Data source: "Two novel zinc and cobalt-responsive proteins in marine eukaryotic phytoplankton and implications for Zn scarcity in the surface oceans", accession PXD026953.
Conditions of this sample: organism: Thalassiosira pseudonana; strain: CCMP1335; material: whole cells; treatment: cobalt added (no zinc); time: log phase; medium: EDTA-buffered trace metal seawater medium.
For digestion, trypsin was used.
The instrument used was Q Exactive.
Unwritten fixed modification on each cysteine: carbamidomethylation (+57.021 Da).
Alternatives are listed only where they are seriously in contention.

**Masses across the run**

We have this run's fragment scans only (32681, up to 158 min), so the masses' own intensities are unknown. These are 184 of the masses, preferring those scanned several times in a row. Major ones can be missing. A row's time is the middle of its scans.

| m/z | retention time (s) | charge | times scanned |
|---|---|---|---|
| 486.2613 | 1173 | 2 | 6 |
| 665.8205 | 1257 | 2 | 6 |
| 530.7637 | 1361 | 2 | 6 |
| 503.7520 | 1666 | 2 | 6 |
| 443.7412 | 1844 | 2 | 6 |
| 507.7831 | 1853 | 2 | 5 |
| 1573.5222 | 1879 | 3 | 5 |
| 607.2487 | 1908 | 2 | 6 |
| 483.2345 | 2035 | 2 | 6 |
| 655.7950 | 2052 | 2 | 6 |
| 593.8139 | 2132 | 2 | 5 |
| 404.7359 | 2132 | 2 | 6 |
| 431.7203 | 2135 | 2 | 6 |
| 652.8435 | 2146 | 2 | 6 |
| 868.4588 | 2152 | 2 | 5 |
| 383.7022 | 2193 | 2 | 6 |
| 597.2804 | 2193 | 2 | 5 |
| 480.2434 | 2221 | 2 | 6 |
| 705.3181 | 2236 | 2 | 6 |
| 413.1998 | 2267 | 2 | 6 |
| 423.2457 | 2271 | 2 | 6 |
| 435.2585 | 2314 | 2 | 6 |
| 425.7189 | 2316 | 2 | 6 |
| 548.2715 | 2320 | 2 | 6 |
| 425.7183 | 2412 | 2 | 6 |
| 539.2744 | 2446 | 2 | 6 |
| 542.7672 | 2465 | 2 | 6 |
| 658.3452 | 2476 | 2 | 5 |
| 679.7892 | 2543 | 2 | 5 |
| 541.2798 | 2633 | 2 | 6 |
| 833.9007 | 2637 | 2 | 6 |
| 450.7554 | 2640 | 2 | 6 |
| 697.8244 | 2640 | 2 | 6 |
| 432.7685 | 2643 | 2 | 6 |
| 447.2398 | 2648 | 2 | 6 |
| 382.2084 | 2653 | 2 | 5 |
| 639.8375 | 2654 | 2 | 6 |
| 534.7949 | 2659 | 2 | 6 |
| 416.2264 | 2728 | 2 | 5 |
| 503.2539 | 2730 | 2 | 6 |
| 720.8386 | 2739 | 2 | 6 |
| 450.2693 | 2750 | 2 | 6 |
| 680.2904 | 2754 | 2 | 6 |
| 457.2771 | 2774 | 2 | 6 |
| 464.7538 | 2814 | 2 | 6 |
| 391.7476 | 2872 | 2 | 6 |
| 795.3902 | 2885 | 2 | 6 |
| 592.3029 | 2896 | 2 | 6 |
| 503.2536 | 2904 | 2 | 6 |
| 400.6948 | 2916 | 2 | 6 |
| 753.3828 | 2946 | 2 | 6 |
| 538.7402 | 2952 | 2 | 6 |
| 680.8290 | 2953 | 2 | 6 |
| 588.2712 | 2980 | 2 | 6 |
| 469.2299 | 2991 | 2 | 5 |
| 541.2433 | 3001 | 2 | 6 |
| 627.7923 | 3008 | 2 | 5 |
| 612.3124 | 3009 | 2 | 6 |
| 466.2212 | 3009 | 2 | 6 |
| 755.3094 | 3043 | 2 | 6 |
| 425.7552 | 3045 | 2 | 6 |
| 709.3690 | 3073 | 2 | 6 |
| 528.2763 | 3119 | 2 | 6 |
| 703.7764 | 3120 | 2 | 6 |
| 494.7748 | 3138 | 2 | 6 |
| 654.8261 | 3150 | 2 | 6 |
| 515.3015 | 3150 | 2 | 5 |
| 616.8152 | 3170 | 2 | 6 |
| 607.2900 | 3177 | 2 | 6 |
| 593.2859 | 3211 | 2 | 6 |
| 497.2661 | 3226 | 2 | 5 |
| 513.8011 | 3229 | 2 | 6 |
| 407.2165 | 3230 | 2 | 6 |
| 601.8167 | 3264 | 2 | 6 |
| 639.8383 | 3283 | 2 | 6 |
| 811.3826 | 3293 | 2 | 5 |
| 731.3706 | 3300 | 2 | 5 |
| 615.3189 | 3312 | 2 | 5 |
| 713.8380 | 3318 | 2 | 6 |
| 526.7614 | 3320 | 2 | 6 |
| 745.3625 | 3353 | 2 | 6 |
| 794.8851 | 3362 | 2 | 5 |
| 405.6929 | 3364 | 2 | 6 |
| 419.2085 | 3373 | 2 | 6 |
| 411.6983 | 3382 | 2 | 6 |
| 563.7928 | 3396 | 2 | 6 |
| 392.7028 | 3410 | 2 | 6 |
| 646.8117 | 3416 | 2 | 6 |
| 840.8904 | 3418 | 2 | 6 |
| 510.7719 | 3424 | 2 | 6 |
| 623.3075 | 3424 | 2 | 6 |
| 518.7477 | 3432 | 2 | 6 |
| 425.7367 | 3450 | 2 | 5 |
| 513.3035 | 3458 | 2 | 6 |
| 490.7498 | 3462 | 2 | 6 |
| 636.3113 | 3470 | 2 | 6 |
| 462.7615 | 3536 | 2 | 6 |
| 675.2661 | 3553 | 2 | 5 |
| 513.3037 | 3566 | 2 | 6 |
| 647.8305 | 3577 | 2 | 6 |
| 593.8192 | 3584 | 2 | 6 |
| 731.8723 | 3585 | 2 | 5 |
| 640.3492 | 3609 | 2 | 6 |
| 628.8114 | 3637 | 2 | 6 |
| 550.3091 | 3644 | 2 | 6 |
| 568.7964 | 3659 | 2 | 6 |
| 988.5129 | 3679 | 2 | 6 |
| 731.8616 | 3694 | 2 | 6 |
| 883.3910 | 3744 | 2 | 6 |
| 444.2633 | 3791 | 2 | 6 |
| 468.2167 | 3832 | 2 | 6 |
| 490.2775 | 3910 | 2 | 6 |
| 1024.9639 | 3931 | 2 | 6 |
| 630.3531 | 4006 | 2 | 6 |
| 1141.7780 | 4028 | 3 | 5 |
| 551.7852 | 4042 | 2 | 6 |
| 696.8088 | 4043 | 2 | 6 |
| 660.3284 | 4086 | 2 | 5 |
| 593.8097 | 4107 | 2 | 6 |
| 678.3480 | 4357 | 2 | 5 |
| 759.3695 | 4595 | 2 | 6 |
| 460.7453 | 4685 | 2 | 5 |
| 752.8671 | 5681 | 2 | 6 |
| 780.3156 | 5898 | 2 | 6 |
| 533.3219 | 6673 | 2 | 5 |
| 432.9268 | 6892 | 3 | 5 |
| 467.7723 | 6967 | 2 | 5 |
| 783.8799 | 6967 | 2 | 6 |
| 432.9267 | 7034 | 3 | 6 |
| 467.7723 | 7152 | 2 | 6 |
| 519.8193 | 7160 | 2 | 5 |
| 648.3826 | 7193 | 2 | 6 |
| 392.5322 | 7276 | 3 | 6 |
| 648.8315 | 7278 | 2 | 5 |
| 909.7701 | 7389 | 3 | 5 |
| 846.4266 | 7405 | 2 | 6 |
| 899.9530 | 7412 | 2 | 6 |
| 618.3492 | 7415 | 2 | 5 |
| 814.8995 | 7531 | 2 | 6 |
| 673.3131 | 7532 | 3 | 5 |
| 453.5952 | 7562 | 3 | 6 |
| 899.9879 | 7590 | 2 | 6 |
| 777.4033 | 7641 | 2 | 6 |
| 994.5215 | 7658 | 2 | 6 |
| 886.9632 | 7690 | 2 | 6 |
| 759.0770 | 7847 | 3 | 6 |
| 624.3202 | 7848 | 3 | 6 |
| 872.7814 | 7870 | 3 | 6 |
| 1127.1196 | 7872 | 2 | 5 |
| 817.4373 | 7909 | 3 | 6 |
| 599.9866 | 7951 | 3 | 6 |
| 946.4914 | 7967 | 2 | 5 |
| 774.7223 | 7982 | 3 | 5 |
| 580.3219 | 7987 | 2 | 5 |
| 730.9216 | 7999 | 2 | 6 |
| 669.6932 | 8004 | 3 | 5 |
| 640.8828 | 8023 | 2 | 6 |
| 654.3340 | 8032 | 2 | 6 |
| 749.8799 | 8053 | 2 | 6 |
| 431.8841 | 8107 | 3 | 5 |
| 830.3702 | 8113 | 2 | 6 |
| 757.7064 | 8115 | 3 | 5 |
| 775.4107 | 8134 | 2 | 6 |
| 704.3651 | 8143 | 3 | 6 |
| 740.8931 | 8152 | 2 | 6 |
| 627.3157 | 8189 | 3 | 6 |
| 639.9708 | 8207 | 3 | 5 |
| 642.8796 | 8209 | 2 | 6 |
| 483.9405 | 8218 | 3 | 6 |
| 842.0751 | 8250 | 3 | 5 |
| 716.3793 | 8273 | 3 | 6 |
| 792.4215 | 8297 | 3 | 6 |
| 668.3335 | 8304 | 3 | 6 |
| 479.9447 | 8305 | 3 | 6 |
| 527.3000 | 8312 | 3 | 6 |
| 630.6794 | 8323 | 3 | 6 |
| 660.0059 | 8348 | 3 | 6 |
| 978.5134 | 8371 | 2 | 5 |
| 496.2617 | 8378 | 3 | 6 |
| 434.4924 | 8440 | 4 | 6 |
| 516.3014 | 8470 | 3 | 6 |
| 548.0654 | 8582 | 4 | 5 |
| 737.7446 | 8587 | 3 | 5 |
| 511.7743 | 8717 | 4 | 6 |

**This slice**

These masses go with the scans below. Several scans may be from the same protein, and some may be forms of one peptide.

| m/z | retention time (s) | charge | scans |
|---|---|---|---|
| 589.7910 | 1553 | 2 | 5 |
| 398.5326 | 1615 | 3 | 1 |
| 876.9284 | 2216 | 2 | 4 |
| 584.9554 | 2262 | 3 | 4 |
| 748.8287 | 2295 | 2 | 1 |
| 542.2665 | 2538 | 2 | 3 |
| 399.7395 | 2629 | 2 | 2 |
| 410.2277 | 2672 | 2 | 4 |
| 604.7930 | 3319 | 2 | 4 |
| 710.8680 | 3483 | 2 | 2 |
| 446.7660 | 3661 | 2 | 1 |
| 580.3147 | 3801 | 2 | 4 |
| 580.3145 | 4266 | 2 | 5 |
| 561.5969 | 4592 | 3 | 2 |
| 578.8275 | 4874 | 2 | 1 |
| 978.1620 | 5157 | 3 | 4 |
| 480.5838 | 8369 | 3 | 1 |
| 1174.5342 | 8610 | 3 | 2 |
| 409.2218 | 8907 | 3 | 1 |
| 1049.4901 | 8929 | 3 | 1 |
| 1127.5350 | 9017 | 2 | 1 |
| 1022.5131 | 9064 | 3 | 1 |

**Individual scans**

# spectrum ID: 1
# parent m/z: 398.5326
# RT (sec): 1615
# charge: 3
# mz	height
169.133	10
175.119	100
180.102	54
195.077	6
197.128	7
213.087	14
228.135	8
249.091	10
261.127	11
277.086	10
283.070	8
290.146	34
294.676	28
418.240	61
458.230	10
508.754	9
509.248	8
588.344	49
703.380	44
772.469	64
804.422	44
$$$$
Peak labels:
175.119  y1
290.146  y2
418.240  y3
588.344  y5
294.676  y5 2+
703.380  y6
804.422  y7
261.127  b2
458.230  y8-H2O 2+
197.128  b2-CH4SO
249.091  int M(ox)E-CO
277.086  int M(ox)E
Candidate: LM(ox)ETDGLKDR
P(correct): 99%
Protein: Triose or hexose phosphate/phosphate translocator (Tpt2, B8C698, Thalassiosira pseudonana)

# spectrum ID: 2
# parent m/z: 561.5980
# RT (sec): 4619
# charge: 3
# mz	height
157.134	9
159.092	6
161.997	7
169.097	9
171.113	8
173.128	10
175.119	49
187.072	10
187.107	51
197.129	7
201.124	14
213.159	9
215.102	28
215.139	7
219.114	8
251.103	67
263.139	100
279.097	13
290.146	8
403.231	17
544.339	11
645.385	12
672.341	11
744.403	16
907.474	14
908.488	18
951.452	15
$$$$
Peak labels:
175.119  y1
290.146  y2
403.231  y3
744.403  y6
907.474  y7
279.097  b2
251.103  a2
Candidate: DYTPANNYNNLLDR
P(correct): 90%
Protein: Photosystem I P700 chlorophyll a apoprotein A1 (psaA, A0T0M8, Thalassiosira pseudonana)

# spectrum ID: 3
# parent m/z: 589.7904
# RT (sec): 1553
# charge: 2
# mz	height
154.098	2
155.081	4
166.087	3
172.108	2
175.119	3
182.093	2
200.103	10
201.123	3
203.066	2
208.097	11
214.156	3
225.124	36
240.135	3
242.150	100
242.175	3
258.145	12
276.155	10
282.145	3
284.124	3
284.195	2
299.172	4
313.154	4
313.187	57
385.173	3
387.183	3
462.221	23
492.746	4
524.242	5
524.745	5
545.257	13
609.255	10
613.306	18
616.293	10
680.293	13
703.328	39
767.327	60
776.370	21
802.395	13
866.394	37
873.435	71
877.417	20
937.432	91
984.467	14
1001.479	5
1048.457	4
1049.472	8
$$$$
Peak labels:
276.155  y2
462.221  y4
609.255  y5
680.293  y6
767.327  y7
866.394  y8
937.432  y9
242.150  b2
313.187  b3
258.145  y2-H2O
545.257  y5-CH4SO
616.293  y6-CH4SO
703.328  y7-CH4SO
802.395  y8-CH4SO
873.435  y9-CH4SO
1048.457  y10-NH3
524.242  y10-H2O 2+
225.124  b2-NH3
214.156  a2
172.108  int QA-CO
200.103  int QA
299.172  int QAV
524.745  y10-H2O 2+ M+1
Candidate: IQAVSAM(ox)GEEK
P(correct): 99%
Protein: Phosphate transport protein (PTP1, B8BVT0, Thalassiosira pseudonana)

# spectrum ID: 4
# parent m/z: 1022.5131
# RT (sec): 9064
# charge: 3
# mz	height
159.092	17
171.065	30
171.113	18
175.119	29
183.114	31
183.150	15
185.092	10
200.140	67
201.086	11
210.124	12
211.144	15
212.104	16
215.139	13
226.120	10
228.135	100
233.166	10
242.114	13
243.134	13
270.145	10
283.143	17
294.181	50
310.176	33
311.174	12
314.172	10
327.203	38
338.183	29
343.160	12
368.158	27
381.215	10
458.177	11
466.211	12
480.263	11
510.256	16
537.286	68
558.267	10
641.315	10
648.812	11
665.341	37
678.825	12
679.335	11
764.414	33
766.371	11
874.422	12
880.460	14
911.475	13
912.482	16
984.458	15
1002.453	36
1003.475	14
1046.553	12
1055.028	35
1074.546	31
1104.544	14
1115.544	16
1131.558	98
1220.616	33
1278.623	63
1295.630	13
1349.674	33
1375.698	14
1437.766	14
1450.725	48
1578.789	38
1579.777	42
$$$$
Peak labels:
294.181  y2
480.263  y3
537.286  y4
665.341  y5
764.414  y6
911.475  y7
1074.546  y8
1131.558  y9
1278.623  y10
1349.674  y11
1450.725  y12
1578.789  y14
228.135  b2
327.203  b3
1002.453  b10
1115.544  b11
210.124  b2-H2O
310.176  b3-NH3
381.215  b4-NH3
510.256  b5-NH3
766.371  b8-H2O
984.458  b10-H2O
200.140  a2
171.113  int VA
201.086  int AE
215.139  int LT
159.092  imm(W)
Candidate: QVVAEEGAM(ox)ALTTGLGATAFGYFVQGWFK
P(correct): 99%
Protein: Phosphate transport protein (PTP1, B8BVT0, Thalassiosira pseudonana)

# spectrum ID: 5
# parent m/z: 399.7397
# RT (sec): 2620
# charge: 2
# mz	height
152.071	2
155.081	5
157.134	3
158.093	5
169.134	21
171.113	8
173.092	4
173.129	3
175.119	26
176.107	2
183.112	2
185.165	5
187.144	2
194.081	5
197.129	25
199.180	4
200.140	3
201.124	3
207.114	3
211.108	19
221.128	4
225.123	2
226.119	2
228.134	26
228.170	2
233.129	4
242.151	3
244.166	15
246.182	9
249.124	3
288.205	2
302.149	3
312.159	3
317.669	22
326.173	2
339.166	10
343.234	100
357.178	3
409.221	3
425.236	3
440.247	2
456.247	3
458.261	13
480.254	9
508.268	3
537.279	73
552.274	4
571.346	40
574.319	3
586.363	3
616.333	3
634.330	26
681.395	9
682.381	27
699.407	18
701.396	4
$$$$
Peak labels:
246.182  y2
343.234  y3
458.261  y4
571.346  y5
699.407  y6
228.134  b2
456.247  b4
228.170  y2-H2O
440.247  y4-H2O
681.395  y6-H2O
682.381  y6-NH3
211.108  b2-NH3
200.140  a2
169.134  int PV-CO
197.129  int PV
242.151  int QL
312.159  int DPV
326.173  int LDP
357.178  int QLD
Candidate: VQLDPVK
P(correct): 98%
Protein: Phosphate transport protein (PTP1, B8BVT0, Thalassiosira pseudonana)

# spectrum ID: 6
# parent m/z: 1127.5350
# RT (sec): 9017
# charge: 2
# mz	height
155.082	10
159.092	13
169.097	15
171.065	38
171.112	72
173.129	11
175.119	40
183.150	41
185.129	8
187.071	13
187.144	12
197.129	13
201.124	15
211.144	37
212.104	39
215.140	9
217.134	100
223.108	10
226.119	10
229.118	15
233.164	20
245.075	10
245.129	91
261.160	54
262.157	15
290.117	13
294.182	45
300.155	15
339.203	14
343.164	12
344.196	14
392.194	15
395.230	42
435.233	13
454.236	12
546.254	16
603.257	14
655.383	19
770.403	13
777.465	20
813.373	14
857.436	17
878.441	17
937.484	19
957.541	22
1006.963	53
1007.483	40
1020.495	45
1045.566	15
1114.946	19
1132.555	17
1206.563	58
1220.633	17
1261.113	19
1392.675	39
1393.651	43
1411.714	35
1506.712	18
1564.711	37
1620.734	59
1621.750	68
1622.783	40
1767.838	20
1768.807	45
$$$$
Peak labels:
294.182  y2
395.230  y3
655.383  y5
770.403  y6
857.436  y7
1020.495  y8
1206.563  y10
1506.712  y12
1620.734  y14
171.112  b2
339.203  b4
159.092  imm(W)
1621.750  y14 M+1
Candidate: GLAPFFGGNWGEYSDFLTFK with an M+1 precursor
P(correct): 85%
Other candidates: GLAPFFGGN(deam)WGEYSDFLTFK - 10%
The extra dalton could be deamidation or an isotope peak.
Protein: Photosystem I P700 chlorophyll a apoprotein A1 (psaA, A0T0M8, Thalassiosira pseudonana)

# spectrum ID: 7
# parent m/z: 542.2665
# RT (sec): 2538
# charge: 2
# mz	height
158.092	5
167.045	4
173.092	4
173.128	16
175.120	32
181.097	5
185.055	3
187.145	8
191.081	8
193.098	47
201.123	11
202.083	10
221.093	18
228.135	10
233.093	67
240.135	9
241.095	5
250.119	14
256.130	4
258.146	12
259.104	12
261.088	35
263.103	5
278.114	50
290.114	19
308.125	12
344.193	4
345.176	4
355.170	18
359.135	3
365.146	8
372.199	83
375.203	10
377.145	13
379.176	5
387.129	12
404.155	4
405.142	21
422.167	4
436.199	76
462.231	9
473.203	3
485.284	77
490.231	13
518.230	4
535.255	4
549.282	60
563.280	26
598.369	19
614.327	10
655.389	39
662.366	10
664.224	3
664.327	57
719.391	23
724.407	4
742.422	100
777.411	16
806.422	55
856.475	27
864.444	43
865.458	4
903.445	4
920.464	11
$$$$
Peak labels:
175.120  y1
379.176  y3
436.199  y4
549.282  y5
662.366  y6
719.391  y7
806.422  y8
920.464  y9
278.114  b2
365.146  b3
422.167  b4
535.255  b5
158.092  y1-NH3
372.199  y4-CH4SO
485.284  y5-CH4SO
598.369  y6-CH4SO
655.389  y7-CH4SO
742.422  y8-CH4SO
903.445  y9-NH3
261.088  b2-NH3
404.155  b4-H2O
405.142  b4-NH3
518.230  b5-NH3
250.119  a2
228.135  int IGG
240.135  int SGL-H2O
241.095  int NSG-H2O
258.146  int SGL
259.104  int NSG
Candidate: YNSGLIGGM(ox)R
P(correct): 99%
Protein: Phosphate transport protein (PTP1, B8BVT0, Thalassiosira pseudonana)
Likely co-fragmented peptide: GYSLTTSAER, 2+, precursor 542.77. Ions: b2 221.093, b3 308.125, y4 462.231, y5 563.280, y6 664.327, y7 777.411, y8 864.444

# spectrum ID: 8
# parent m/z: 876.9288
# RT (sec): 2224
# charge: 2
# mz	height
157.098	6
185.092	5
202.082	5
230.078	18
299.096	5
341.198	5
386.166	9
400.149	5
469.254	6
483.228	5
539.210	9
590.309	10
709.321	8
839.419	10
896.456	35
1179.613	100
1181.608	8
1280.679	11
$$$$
Peak labels:
341.198  y3
469.254  y4
896.456  y8
1179.613  y11
590.309  y11 2+
1280.679  y12
157.098  b2
386.166  b4
709.321  y6-NH3
839.419  y16-H2O 2+
185.092  int PS
202.082  int ND-CO
230.078  int ND
Candidate: GVNDSTPSVGIQEQHGK
P(correct): 90%
Protein: ATPase dynein-related AAA domain-containing protein (THAPSDRAFT_3078, B8BWR3, Thalassiosira pseudonana)

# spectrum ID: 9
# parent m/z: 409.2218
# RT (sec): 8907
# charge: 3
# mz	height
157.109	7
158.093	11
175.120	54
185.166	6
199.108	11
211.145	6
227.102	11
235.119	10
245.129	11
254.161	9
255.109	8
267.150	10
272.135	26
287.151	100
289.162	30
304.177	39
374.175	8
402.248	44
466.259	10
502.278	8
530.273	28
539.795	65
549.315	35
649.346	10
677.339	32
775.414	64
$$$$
Peak labels:
175.120  y1
289.162  y2
402.248  y3
549.315  y4
775.414  y6
466.259  y7 2+
539.795  y8 2+
677.339  b5
157.109  y1-H2O
158.093  y1-NH3
272.135  y2-NH3
267.150  a2
649.346  a5
199.108  int PE-CO
227.102  int PE
254.161  int RP
304.177  int FR
374.175  int PEF
530.273  int FRPE
Candidate: FFRPEFLNR
P(correct): 99%
Protein: ATP-binding subunit of Clp protease (clpC, A0T102, Thalassiosira pseudonana)

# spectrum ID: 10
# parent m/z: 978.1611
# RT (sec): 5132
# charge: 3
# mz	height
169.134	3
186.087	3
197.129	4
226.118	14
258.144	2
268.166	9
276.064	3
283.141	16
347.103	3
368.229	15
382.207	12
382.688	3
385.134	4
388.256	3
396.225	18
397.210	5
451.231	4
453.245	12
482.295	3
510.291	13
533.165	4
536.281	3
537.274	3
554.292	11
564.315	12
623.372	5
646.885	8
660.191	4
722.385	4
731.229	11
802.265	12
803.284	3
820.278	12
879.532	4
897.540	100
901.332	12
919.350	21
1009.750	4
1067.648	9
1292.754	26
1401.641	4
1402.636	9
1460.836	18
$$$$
Peak labels:
388.256  y3
897.540  y8
1067.648  y10
1292.754  y12
646.885  y12 2+
1460.836  y14
820.278  b8
919.350  b9
258.144  y2-NH3
879.532  y8-H2O
385.134  b4-H2O
660.191  b6-H2O
731.229  b7-H2O
802.265  b8-H2O
901.332  b9-H2O
169.134  int VP-CO
186.087  int AN
197.129  int VP
226.118  int PQ
268.166  int AVP
276.064  int DC
283.141  int PQG
347.103  int CDA
382.207  int PVAN
396.225  int PQGI
397.210  int PPTT
451.231  int PAPQG
453.245  int PVANA
510.291  int PPTTI
554.292  int PVANAT
564.315  int PAPQGI
Candidate: EGTDCDAAVPVANATPAPQGIPPTTIIQK
P(correct): 90%
Protein: ATPase dynein-related AAA domain-containing protein (THAPSDRAFT_3078, B8BWR3, Thalassiosira pseudonana)

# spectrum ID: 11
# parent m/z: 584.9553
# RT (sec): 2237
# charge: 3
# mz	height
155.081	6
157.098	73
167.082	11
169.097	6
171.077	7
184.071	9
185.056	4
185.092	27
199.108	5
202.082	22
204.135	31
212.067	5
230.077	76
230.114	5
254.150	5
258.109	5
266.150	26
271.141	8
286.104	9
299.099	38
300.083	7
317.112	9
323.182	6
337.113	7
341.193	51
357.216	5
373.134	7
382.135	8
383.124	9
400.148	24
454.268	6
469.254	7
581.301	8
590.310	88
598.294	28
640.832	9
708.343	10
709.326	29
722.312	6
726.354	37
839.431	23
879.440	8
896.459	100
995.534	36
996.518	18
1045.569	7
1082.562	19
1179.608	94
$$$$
Same neutral mass as scan 8, at another charge and at about the same time. Shared peaks include that scan's b2, y3, y4, y8, y11 and y11 2+.
Peak labels:
204.135  y2
341.193  y3
469.254  y4
598.294  y5
726.354  y6
839.431  y7
896.459  y8
995.534  y9
1082.562  y10
1179.608  y11
590.310  y11 2+
640.832  y12 2+
157.098  b2
271.141  b3
323.182  y3-H2O
708.343  y6-H2O
709.326  y6-NH3
879.440  y8-NH3
581.301  y11-H2O 2+
167.082  int PS-H2O
185.092  int PS
199.108  int TP
202.082  int ND-CO
230.077  int ND
230.114  int QE-CO
258.109  int QE
299.099  int NDS-H2O
317.112  int NDS
357.216  int SVGI
454.268  int PSVGI
Candidate: GVNDSTPSVGIQEQHGK
P(correct): 99%
Protein: ATPase dynein-related AAA domain-containing protein (THAPSDRAFT_3078, B8BWR3, Thalassiosira pseudonana)

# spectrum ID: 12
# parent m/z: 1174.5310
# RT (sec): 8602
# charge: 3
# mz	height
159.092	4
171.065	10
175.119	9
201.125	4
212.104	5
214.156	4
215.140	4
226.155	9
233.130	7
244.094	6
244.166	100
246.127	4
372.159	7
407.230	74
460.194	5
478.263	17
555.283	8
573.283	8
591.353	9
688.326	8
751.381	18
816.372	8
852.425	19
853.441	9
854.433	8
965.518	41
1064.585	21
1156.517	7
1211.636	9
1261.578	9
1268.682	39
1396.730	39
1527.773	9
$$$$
Peak labels:
244.166  y2
407.230  y3
478.263  y4
591.353  y5
751.381  y6
852.425  y7
965.518  y8
1064.585  y9
1211.636  y10
1268.682  y11
1396.730  y13
1527.773  y14
573.283  b6
688.326  b7
816.372  b8
1261.578  b12
226.155  y2-H2O
555.283  b6-H2O
215.140  int TI
244.094  int DQ
Candidate: VSDGTIDQSEQTFLDDDQMGAGFVLTCIAYPK
P(correct): 90%
Protein: Ferredoxin (petF, A0T0N0, Thalassiosira pseudonana)

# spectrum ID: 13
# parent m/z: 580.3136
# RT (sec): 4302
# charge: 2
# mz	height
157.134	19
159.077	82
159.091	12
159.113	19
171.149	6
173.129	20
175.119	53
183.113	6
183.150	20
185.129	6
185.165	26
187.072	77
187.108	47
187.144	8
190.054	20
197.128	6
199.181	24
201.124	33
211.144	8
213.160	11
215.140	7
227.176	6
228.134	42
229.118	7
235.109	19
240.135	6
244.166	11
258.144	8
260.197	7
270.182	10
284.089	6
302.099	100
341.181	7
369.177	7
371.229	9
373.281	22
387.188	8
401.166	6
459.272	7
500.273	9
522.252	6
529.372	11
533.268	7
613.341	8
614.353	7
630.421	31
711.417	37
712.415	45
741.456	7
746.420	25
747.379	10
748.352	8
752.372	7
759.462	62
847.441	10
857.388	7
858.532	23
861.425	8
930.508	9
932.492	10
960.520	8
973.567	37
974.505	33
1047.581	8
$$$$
Peak labels:
260.197  y2
373.281  y3
529.372  y5
630.421  y6
759.462  y7
858.532  y8
973.567  y9
187.072  b2
302.099  b3
401.166  b4
741.456  y7-H2O
371.229  y7-H2O 2+
284.089  b3-H2O
159.077  a2
240.135  int TGV-H2O
258.144  int TGV
270.182  int GVL
387.188  int VETG
Candidate: DADVETGVLIK
P(correct): 99%
Protein: ATPase dynein-related AAA domain-containing protein (THAPSDRAFT_3078, B8BWR3, Thalassiosira pseudonana)

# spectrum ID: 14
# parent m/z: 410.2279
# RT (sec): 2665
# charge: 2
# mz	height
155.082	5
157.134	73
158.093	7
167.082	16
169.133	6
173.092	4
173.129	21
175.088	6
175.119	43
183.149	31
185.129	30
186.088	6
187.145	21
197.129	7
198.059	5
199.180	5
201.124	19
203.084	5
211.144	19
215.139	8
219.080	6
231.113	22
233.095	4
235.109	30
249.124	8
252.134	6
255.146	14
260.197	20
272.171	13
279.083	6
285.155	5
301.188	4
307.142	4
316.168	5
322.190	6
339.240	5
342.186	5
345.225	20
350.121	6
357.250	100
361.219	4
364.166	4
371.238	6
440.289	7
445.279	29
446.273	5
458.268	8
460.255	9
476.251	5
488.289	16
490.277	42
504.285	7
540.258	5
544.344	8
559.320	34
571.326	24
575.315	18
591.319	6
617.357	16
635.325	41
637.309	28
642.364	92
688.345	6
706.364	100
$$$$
Peak labels:
260.197  y2
357.250  y3
504.285  y4
635.325  y5
706.364  y6
185.129  b2
316.168  b3
339.240  y3-H2O
440.289  y4-CH4SO
571.326  y5-CH4SO
642.364  y6-CH4SO
157.134  a2
350.121  int AMM(ox)
Candidate: IAMM(ox)PIK
P(correct): 70%
Other candidates: IAM(ox)MPIK - 25%
Localization is not certain.
Protein: Photosystem I P700 chlorophyll a apoprotein A1 (psaA, A0T0M8, Thalassiosira pseudonana)

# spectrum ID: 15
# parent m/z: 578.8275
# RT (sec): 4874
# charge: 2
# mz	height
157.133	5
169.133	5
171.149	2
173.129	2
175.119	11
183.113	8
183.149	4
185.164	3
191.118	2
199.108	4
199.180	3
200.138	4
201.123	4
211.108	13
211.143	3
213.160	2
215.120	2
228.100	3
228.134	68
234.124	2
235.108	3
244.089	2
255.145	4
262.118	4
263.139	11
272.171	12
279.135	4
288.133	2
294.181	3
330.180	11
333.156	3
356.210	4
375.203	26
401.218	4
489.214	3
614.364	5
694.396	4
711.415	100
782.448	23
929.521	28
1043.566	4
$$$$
Peak labels:
175.119  y1
272.171  y2
614.364  y5
711.415  y6
356.210  y6 2+
782.448  y7
929.521  y8
1043.566  y9
228.134  b2
375.203  b3
255.145  y2-NH3
694.396  y6-NH3
211.108  b2-NH3
200.138  a2
199.108  int PT
234.124  int NF-CO
262.118  int NF
333.156  int NFA
Candidate: LNFAPTIQPR
P(correct): 99%
Protein: Photosystem I P700 chlorophyll a apoprotein A1 (psaA, A0T0M8, Thalassiosira pseudonana)

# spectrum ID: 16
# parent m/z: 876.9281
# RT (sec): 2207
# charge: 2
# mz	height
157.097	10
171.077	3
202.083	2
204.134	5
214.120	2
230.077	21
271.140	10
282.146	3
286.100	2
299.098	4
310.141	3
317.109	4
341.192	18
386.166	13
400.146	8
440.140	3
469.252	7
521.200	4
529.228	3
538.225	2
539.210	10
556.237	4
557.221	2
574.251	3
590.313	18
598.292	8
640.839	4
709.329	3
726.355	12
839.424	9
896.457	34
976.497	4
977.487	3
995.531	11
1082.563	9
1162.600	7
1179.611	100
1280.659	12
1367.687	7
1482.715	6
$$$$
The same precursor as scan 8 and at about the same time. The peaks in common include scan 8's b2, b4, y3, y4, y8, y11, y11 2+ and y12.
Peak labels:
204.134  y2
341.192  y3
469.252  y4
598.292  y5
726.355  y6
839.424  y7
896.457  y8
995.531  y9
1082.563  y10
1179.611  y11
590.313  y11 2+
1280.659  y12
640.839  y12 2+
1367.687  y13
1482.715  y14
157.097  b2
271.140  b3
386.166  b4
574.251  b6
709.329  y6-NH3
1162.600  y11-NH3
556.237  b6-H2O
557.221  b6-NH3
202.083  int ND-CO
214.120  int VN
230.077  int ND
299.098  int NDS-H2O
317.109  int NDS
Candidate: GVNDSTPSVGIQEQHGK
P(correct): 99%
Protein: ATPase dynein-related AAA domain-containing protein (THAPSDRAFT_3078, B8BWR3, Thalassiosira pseudonana)

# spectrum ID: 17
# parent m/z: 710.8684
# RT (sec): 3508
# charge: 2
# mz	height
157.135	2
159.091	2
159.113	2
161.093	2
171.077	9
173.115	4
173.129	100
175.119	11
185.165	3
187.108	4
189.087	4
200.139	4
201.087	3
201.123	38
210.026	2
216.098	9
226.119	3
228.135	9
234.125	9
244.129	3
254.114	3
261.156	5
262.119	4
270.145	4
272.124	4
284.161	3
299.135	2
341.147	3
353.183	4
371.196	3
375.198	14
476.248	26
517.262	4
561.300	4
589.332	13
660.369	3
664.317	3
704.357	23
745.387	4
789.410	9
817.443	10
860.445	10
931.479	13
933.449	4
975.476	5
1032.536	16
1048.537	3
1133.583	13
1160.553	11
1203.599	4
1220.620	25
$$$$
Peak labels:
261.156  y2
375.198  y3
476.248  y4
589.332  y5
704.357  y6
817.443  y7
931.479  y8
1032.536  y9
1133.583  y10
1220.620  y11
201.123  b2
244.129  y2-NH3
1203.599  y11-NH3
270.145  b3-H2O
371.196  b4-H2O
173.129  a2
161.093  int ST-CO
171.077  int ST-H2O
189.087  int ST
200.139  int NL-CO
216.098  int TN
228.135  int NL
Candidate: SISTTNLDLTNNK
P(correct): 99%
Protein: ATPase subunit 8 (atp8, Q3S296, Thalassiosira pseudonana)

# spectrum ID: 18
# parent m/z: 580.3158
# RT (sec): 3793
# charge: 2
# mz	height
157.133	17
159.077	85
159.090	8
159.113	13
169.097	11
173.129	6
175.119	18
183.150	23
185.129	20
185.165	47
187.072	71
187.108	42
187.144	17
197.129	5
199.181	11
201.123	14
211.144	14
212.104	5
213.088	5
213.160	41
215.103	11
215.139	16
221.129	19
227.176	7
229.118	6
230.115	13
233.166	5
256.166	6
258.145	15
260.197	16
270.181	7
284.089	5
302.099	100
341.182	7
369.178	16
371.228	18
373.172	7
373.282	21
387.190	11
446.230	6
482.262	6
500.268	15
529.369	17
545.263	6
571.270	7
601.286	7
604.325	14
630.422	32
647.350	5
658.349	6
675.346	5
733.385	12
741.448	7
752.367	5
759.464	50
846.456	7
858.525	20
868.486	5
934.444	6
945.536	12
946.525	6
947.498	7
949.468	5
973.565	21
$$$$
Same precursor as scan 13, but 8 min earlier. Recurring here: scan 13's b3, y2, y3, y5, y6, y7, y8 and y9.
Peak labels:
260.197  y2
373.282  y3
529.369  y5
630.422  y6
759.464  y7
858.525  y8
973.565  y9
187.072  b2
302.099  b3
741.448  y7-H2O
371.228  y7-H2O 2+
284.089  b3-H2O
159.077  a2
185.165  int VL-CO
187.108  int DV-CO
199.181  int LI-CO
201.123  int VE-CO
213.160  int VL
215.103  int DV
227.176  int LI
229.118  int VE
258.145  int TGV
270.181  int GVL
387.190  int VETG
Candidate: DADVETGVLIK
P(correct): 99%
Protein: ATPase dynein-related AAA domain-containing protein (THAPSDRAFT_3078, B8BWR3, Thalassiosira pseudonana)

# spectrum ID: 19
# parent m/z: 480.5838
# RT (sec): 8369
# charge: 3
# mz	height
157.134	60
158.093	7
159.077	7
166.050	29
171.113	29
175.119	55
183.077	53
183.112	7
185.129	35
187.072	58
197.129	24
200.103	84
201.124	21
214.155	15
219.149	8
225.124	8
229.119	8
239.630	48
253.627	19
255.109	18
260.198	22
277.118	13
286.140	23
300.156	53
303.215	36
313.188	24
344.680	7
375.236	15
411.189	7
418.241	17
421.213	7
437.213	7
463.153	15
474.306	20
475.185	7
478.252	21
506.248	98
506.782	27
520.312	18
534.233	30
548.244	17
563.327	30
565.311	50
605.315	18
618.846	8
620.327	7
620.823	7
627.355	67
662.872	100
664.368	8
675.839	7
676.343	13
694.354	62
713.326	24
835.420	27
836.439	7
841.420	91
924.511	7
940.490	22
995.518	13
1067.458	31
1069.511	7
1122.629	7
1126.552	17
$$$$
Peak labels:
260.198  y2
835.420  y7
506.248  b4
253.627  b4 2+
605.315  b5
1067.458  b9
534.233  b9 2+
255.109  b2-NH3
344.680  b6-H2O 2+
478.252  a4
Candidate: DRPHVTMDDIIK
P(correct): 90%
Protein: Triose or hexose phosphate/phosphate translocator (Tpt2, B8C698, Thalassiosira pseudonana)

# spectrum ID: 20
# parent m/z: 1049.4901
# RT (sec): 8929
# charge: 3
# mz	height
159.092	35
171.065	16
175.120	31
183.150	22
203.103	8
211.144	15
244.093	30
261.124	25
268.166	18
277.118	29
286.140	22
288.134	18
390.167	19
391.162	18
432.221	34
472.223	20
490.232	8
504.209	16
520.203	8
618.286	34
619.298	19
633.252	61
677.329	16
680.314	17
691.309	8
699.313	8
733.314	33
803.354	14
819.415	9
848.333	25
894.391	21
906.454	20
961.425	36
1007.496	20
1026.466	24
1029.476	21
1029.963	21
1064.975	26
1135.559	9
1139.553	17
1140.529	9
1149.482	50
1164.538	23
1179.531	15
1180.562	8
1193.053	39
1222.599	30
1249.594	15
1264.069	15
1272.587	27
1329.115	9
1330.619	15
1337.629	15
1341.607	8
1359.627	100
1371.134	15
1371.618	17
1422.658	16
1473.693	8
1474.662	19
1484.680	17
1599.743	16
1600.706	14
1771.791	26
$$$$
Peak labels:
175.120  y1
619.298  y5
819.415  y7
906.454  y8
1007.496  y9
1135.559  y10
1222.599  y11
1337.629  y12
1484.680  y13
1599.743  y14
1179.531  y21 2+
1272.587  y22 2+
203.103  b2
490.232  b4
1164.538  b20 2+
1329.115  b23 2+
1264.069  y22-NH3 2+
286.140  b3-H2O
472.223  b4-H2O
159.092  imm(W)
Candidate: TTTWIWNLHADAHDFDSQTSSLEEVSR
P(correct): 99%
Protein: Photosystem I P700 chlorophyll a apoprotein A1 (psaA, A0T0M8, Thalassiosira pseudonana)

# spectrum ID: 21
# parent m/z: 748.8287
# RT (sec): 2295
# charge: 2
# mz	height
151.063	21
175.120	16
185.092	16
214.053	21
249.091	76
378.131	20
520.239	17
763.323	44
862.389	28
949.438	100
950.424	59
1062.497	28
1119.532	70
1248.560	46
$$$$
Peak labels:
175.120  y1
520.239  y4
763.323  y6
862.389  y7
949.438  y8
1062.497  y9
1119.532  y10
1248.560  y11
249.091  b2
378.131  b3
185.092  b2-CH4SO
Candidate: TM(ox)EGLSVNESEER
P(correct): 99%
Protein: Uncharacterized protein (THAPSDRAFT_20933, B8BRJ8, Thalassiosira pseudonana)

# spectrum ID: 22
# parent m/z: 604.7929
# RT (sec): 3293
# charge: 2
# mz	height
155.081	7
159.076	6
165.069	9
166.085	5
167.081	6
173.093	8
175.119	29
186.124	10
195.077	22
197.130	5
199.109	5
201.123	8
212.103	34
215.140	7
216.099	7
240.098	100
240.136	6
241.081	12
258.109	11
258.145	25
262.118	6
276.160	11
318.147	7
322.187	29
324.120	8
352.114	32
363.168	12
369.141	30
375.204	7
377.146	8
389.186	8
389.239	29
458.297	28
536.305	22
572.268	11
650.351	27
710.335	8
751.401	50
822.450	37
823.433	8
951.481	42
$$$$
Peak labels:
276.160  y2
389.239  y3
536.305  y4
650.351  y5
751.401  y6
822.450  y7
951.481  y8
258.109  b2
258.145  y2-H2O
240.098  b2-H2O
241.081  b2-NH3
369.141  b3-H2O
155.081  int AT-H2O
173.093  int AT
216.099  int TN
262.118  int NF
363.168  int TNF
375.204  int NFL
Candidate: EQEATNFLEK
P(correct): 99%
Protein: 26S proteasome subunit (PSA6, B8LCY9, Thalassiosira pseudonana)

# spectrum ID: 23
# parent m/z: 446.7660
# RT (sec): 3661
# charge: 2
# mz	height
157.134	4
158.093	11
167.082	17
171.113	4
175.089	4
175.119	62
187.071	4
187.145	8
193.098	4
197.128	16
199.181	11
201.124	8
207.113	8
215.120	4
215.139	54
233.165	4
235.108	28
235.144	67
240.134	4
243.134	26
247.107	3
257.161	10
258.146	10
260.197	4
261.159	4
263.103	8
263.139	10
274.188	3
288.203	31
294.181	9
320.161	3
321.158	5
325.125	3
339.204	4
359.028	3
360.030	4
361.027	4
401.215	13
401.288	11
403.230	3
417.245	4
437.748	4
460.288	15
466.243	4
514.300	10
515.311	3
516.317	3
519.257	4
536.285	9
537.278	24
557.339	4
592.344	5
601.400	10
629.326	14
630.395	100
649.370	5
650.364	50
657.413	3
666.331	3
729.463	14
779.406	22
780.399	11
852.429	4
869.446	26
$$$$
Peak labels:
175.119  y1
274.188  y2
460.288  y4
630.395  y6
729.463  y7
263.139  b2
320.161  b3
158.093  y1-NH3
257.161  y2-NH3
235.144  a2
240.134  int GLS-H2O
258.146  int GLS
Candidate: YVGLSVVR
P(correct): 95%
Protein: ATPase dynein-related AAA domain-containing protein (THAPSDRAFT_3078, B8BWR3, Thalassiosira pseudonana)

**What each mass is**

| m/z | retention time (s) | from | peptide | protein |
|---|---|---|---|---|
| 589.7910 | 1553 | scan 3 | IQAVSAM(ox)GEEK | PTP1 |
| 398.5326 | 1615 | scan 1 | LM(ox)ETDGLKDR | Tpt2 |
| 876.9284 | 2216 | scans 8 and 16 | GVNDSTPSVGIQEQHGK | ATPase dynein-related AAA domain-containing protein (B8BWR3) |
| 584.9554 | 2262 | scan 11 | GVNDSTPSVGIQEQHGK | ATPase dynein-related AAA domain-containing protein (B8BWR3) |
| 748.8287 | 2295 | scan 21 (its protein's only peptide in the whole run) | TM(ox)EGLSVNESEER | Uncharacterized protein (B8BRJ8) (rests on one peptide) |
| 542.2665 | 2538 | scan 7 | YNSGLIGGM(ox)R | PTP1 |
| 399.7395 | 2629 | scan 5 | VQLDPVK | PTP1 |
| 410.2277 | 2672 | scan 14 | IAMM(ox)PIK (site uncertain) | psaA |
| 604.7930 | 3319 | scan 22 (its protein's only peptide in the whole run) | EQEATNFLEK | PSA6 (rests on one peptide) |
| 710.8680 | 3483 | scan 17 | SISTTNLDLTNNK | atp8 |
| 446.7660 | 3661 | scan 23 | YVGLSVVR | ATPase dynein-related AAA domain-containing protein (B8BWR3) |
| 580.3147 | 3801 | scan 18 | DADVETGVLIK | ATPase dynein-related AAA domain-containing protein (B8BWR3) |
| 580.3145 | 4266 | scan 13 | DADVETGVLIK | ATPase dynein-related AAA domain-containing protein (B8BWR3) |
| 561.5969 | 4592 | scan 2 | DYTPANNYNNLLDR | psaA |
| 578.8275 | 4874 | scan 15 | LNFAPTIQPR | psaA |
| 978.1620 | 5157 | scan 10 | EGTDCDAAVPVANATPAPQGIPPTTIIQK | ATPase dynein-related AAA domain-containing protein (B8BWR3) |
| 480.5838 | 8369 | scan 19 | DRPHVTMDDIIK | Tpt2 |
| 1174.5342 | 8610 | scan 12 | VSDGTIDQSEQTFLDDDQMGAGFVLTCIAYPK | petF |
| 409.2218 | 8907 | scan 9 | FFRPEFLNR | clpC |
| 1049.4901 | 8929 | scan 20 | TTTWIWNLHADAHDFDSQTSSLEEVSR | psaA |
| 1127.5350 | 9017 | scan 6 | GLAPFFGGNWGEYSDFLTFK with an M+1 precursor | psaA |
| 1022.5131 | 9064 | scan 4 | QVVAEEGAM(ox)ALTTGLGATAFGYFVQGWFK | PTP1 |

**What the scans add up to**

- Scans 1 and 19: 2 peptides of Triose or hexose phosphate/phosphate translocator (Tpt2, B8C698, Thalassiosira pseudonana). These scans cover residues 149-160 and 260-269 of its 399 residues.
- Scans 2, 6, 14, 15 and 20: 5 peptides of Photosystem I P700 chlorophyll a apoprotein A1 (psaA, A0T0M8, Thalassiosira pseudonana). These scans cover residues 45-71, 260-279, 416-429, 521-527 and 708-717 of its 752 residues.
- Scans 3, 4, 5 and 7: 4 peptides of Phosphate transport protein (PTP1, B8BVT0, Thalassiosira pseudonana). These scans cover residues 32-77 and 86-96 of its 301 residues.
- Scans 8, 10, 11, 13, 16, 18 and 23: 4 peptides of ATPase dynein-related AAA domain-containing protein (THAPSDRAFT_3078, B8BWR3, Thalassiosira pseudonana). These scans cover residues 170-186, 320-330, 337-365 and 464-471 of its 1763 residues.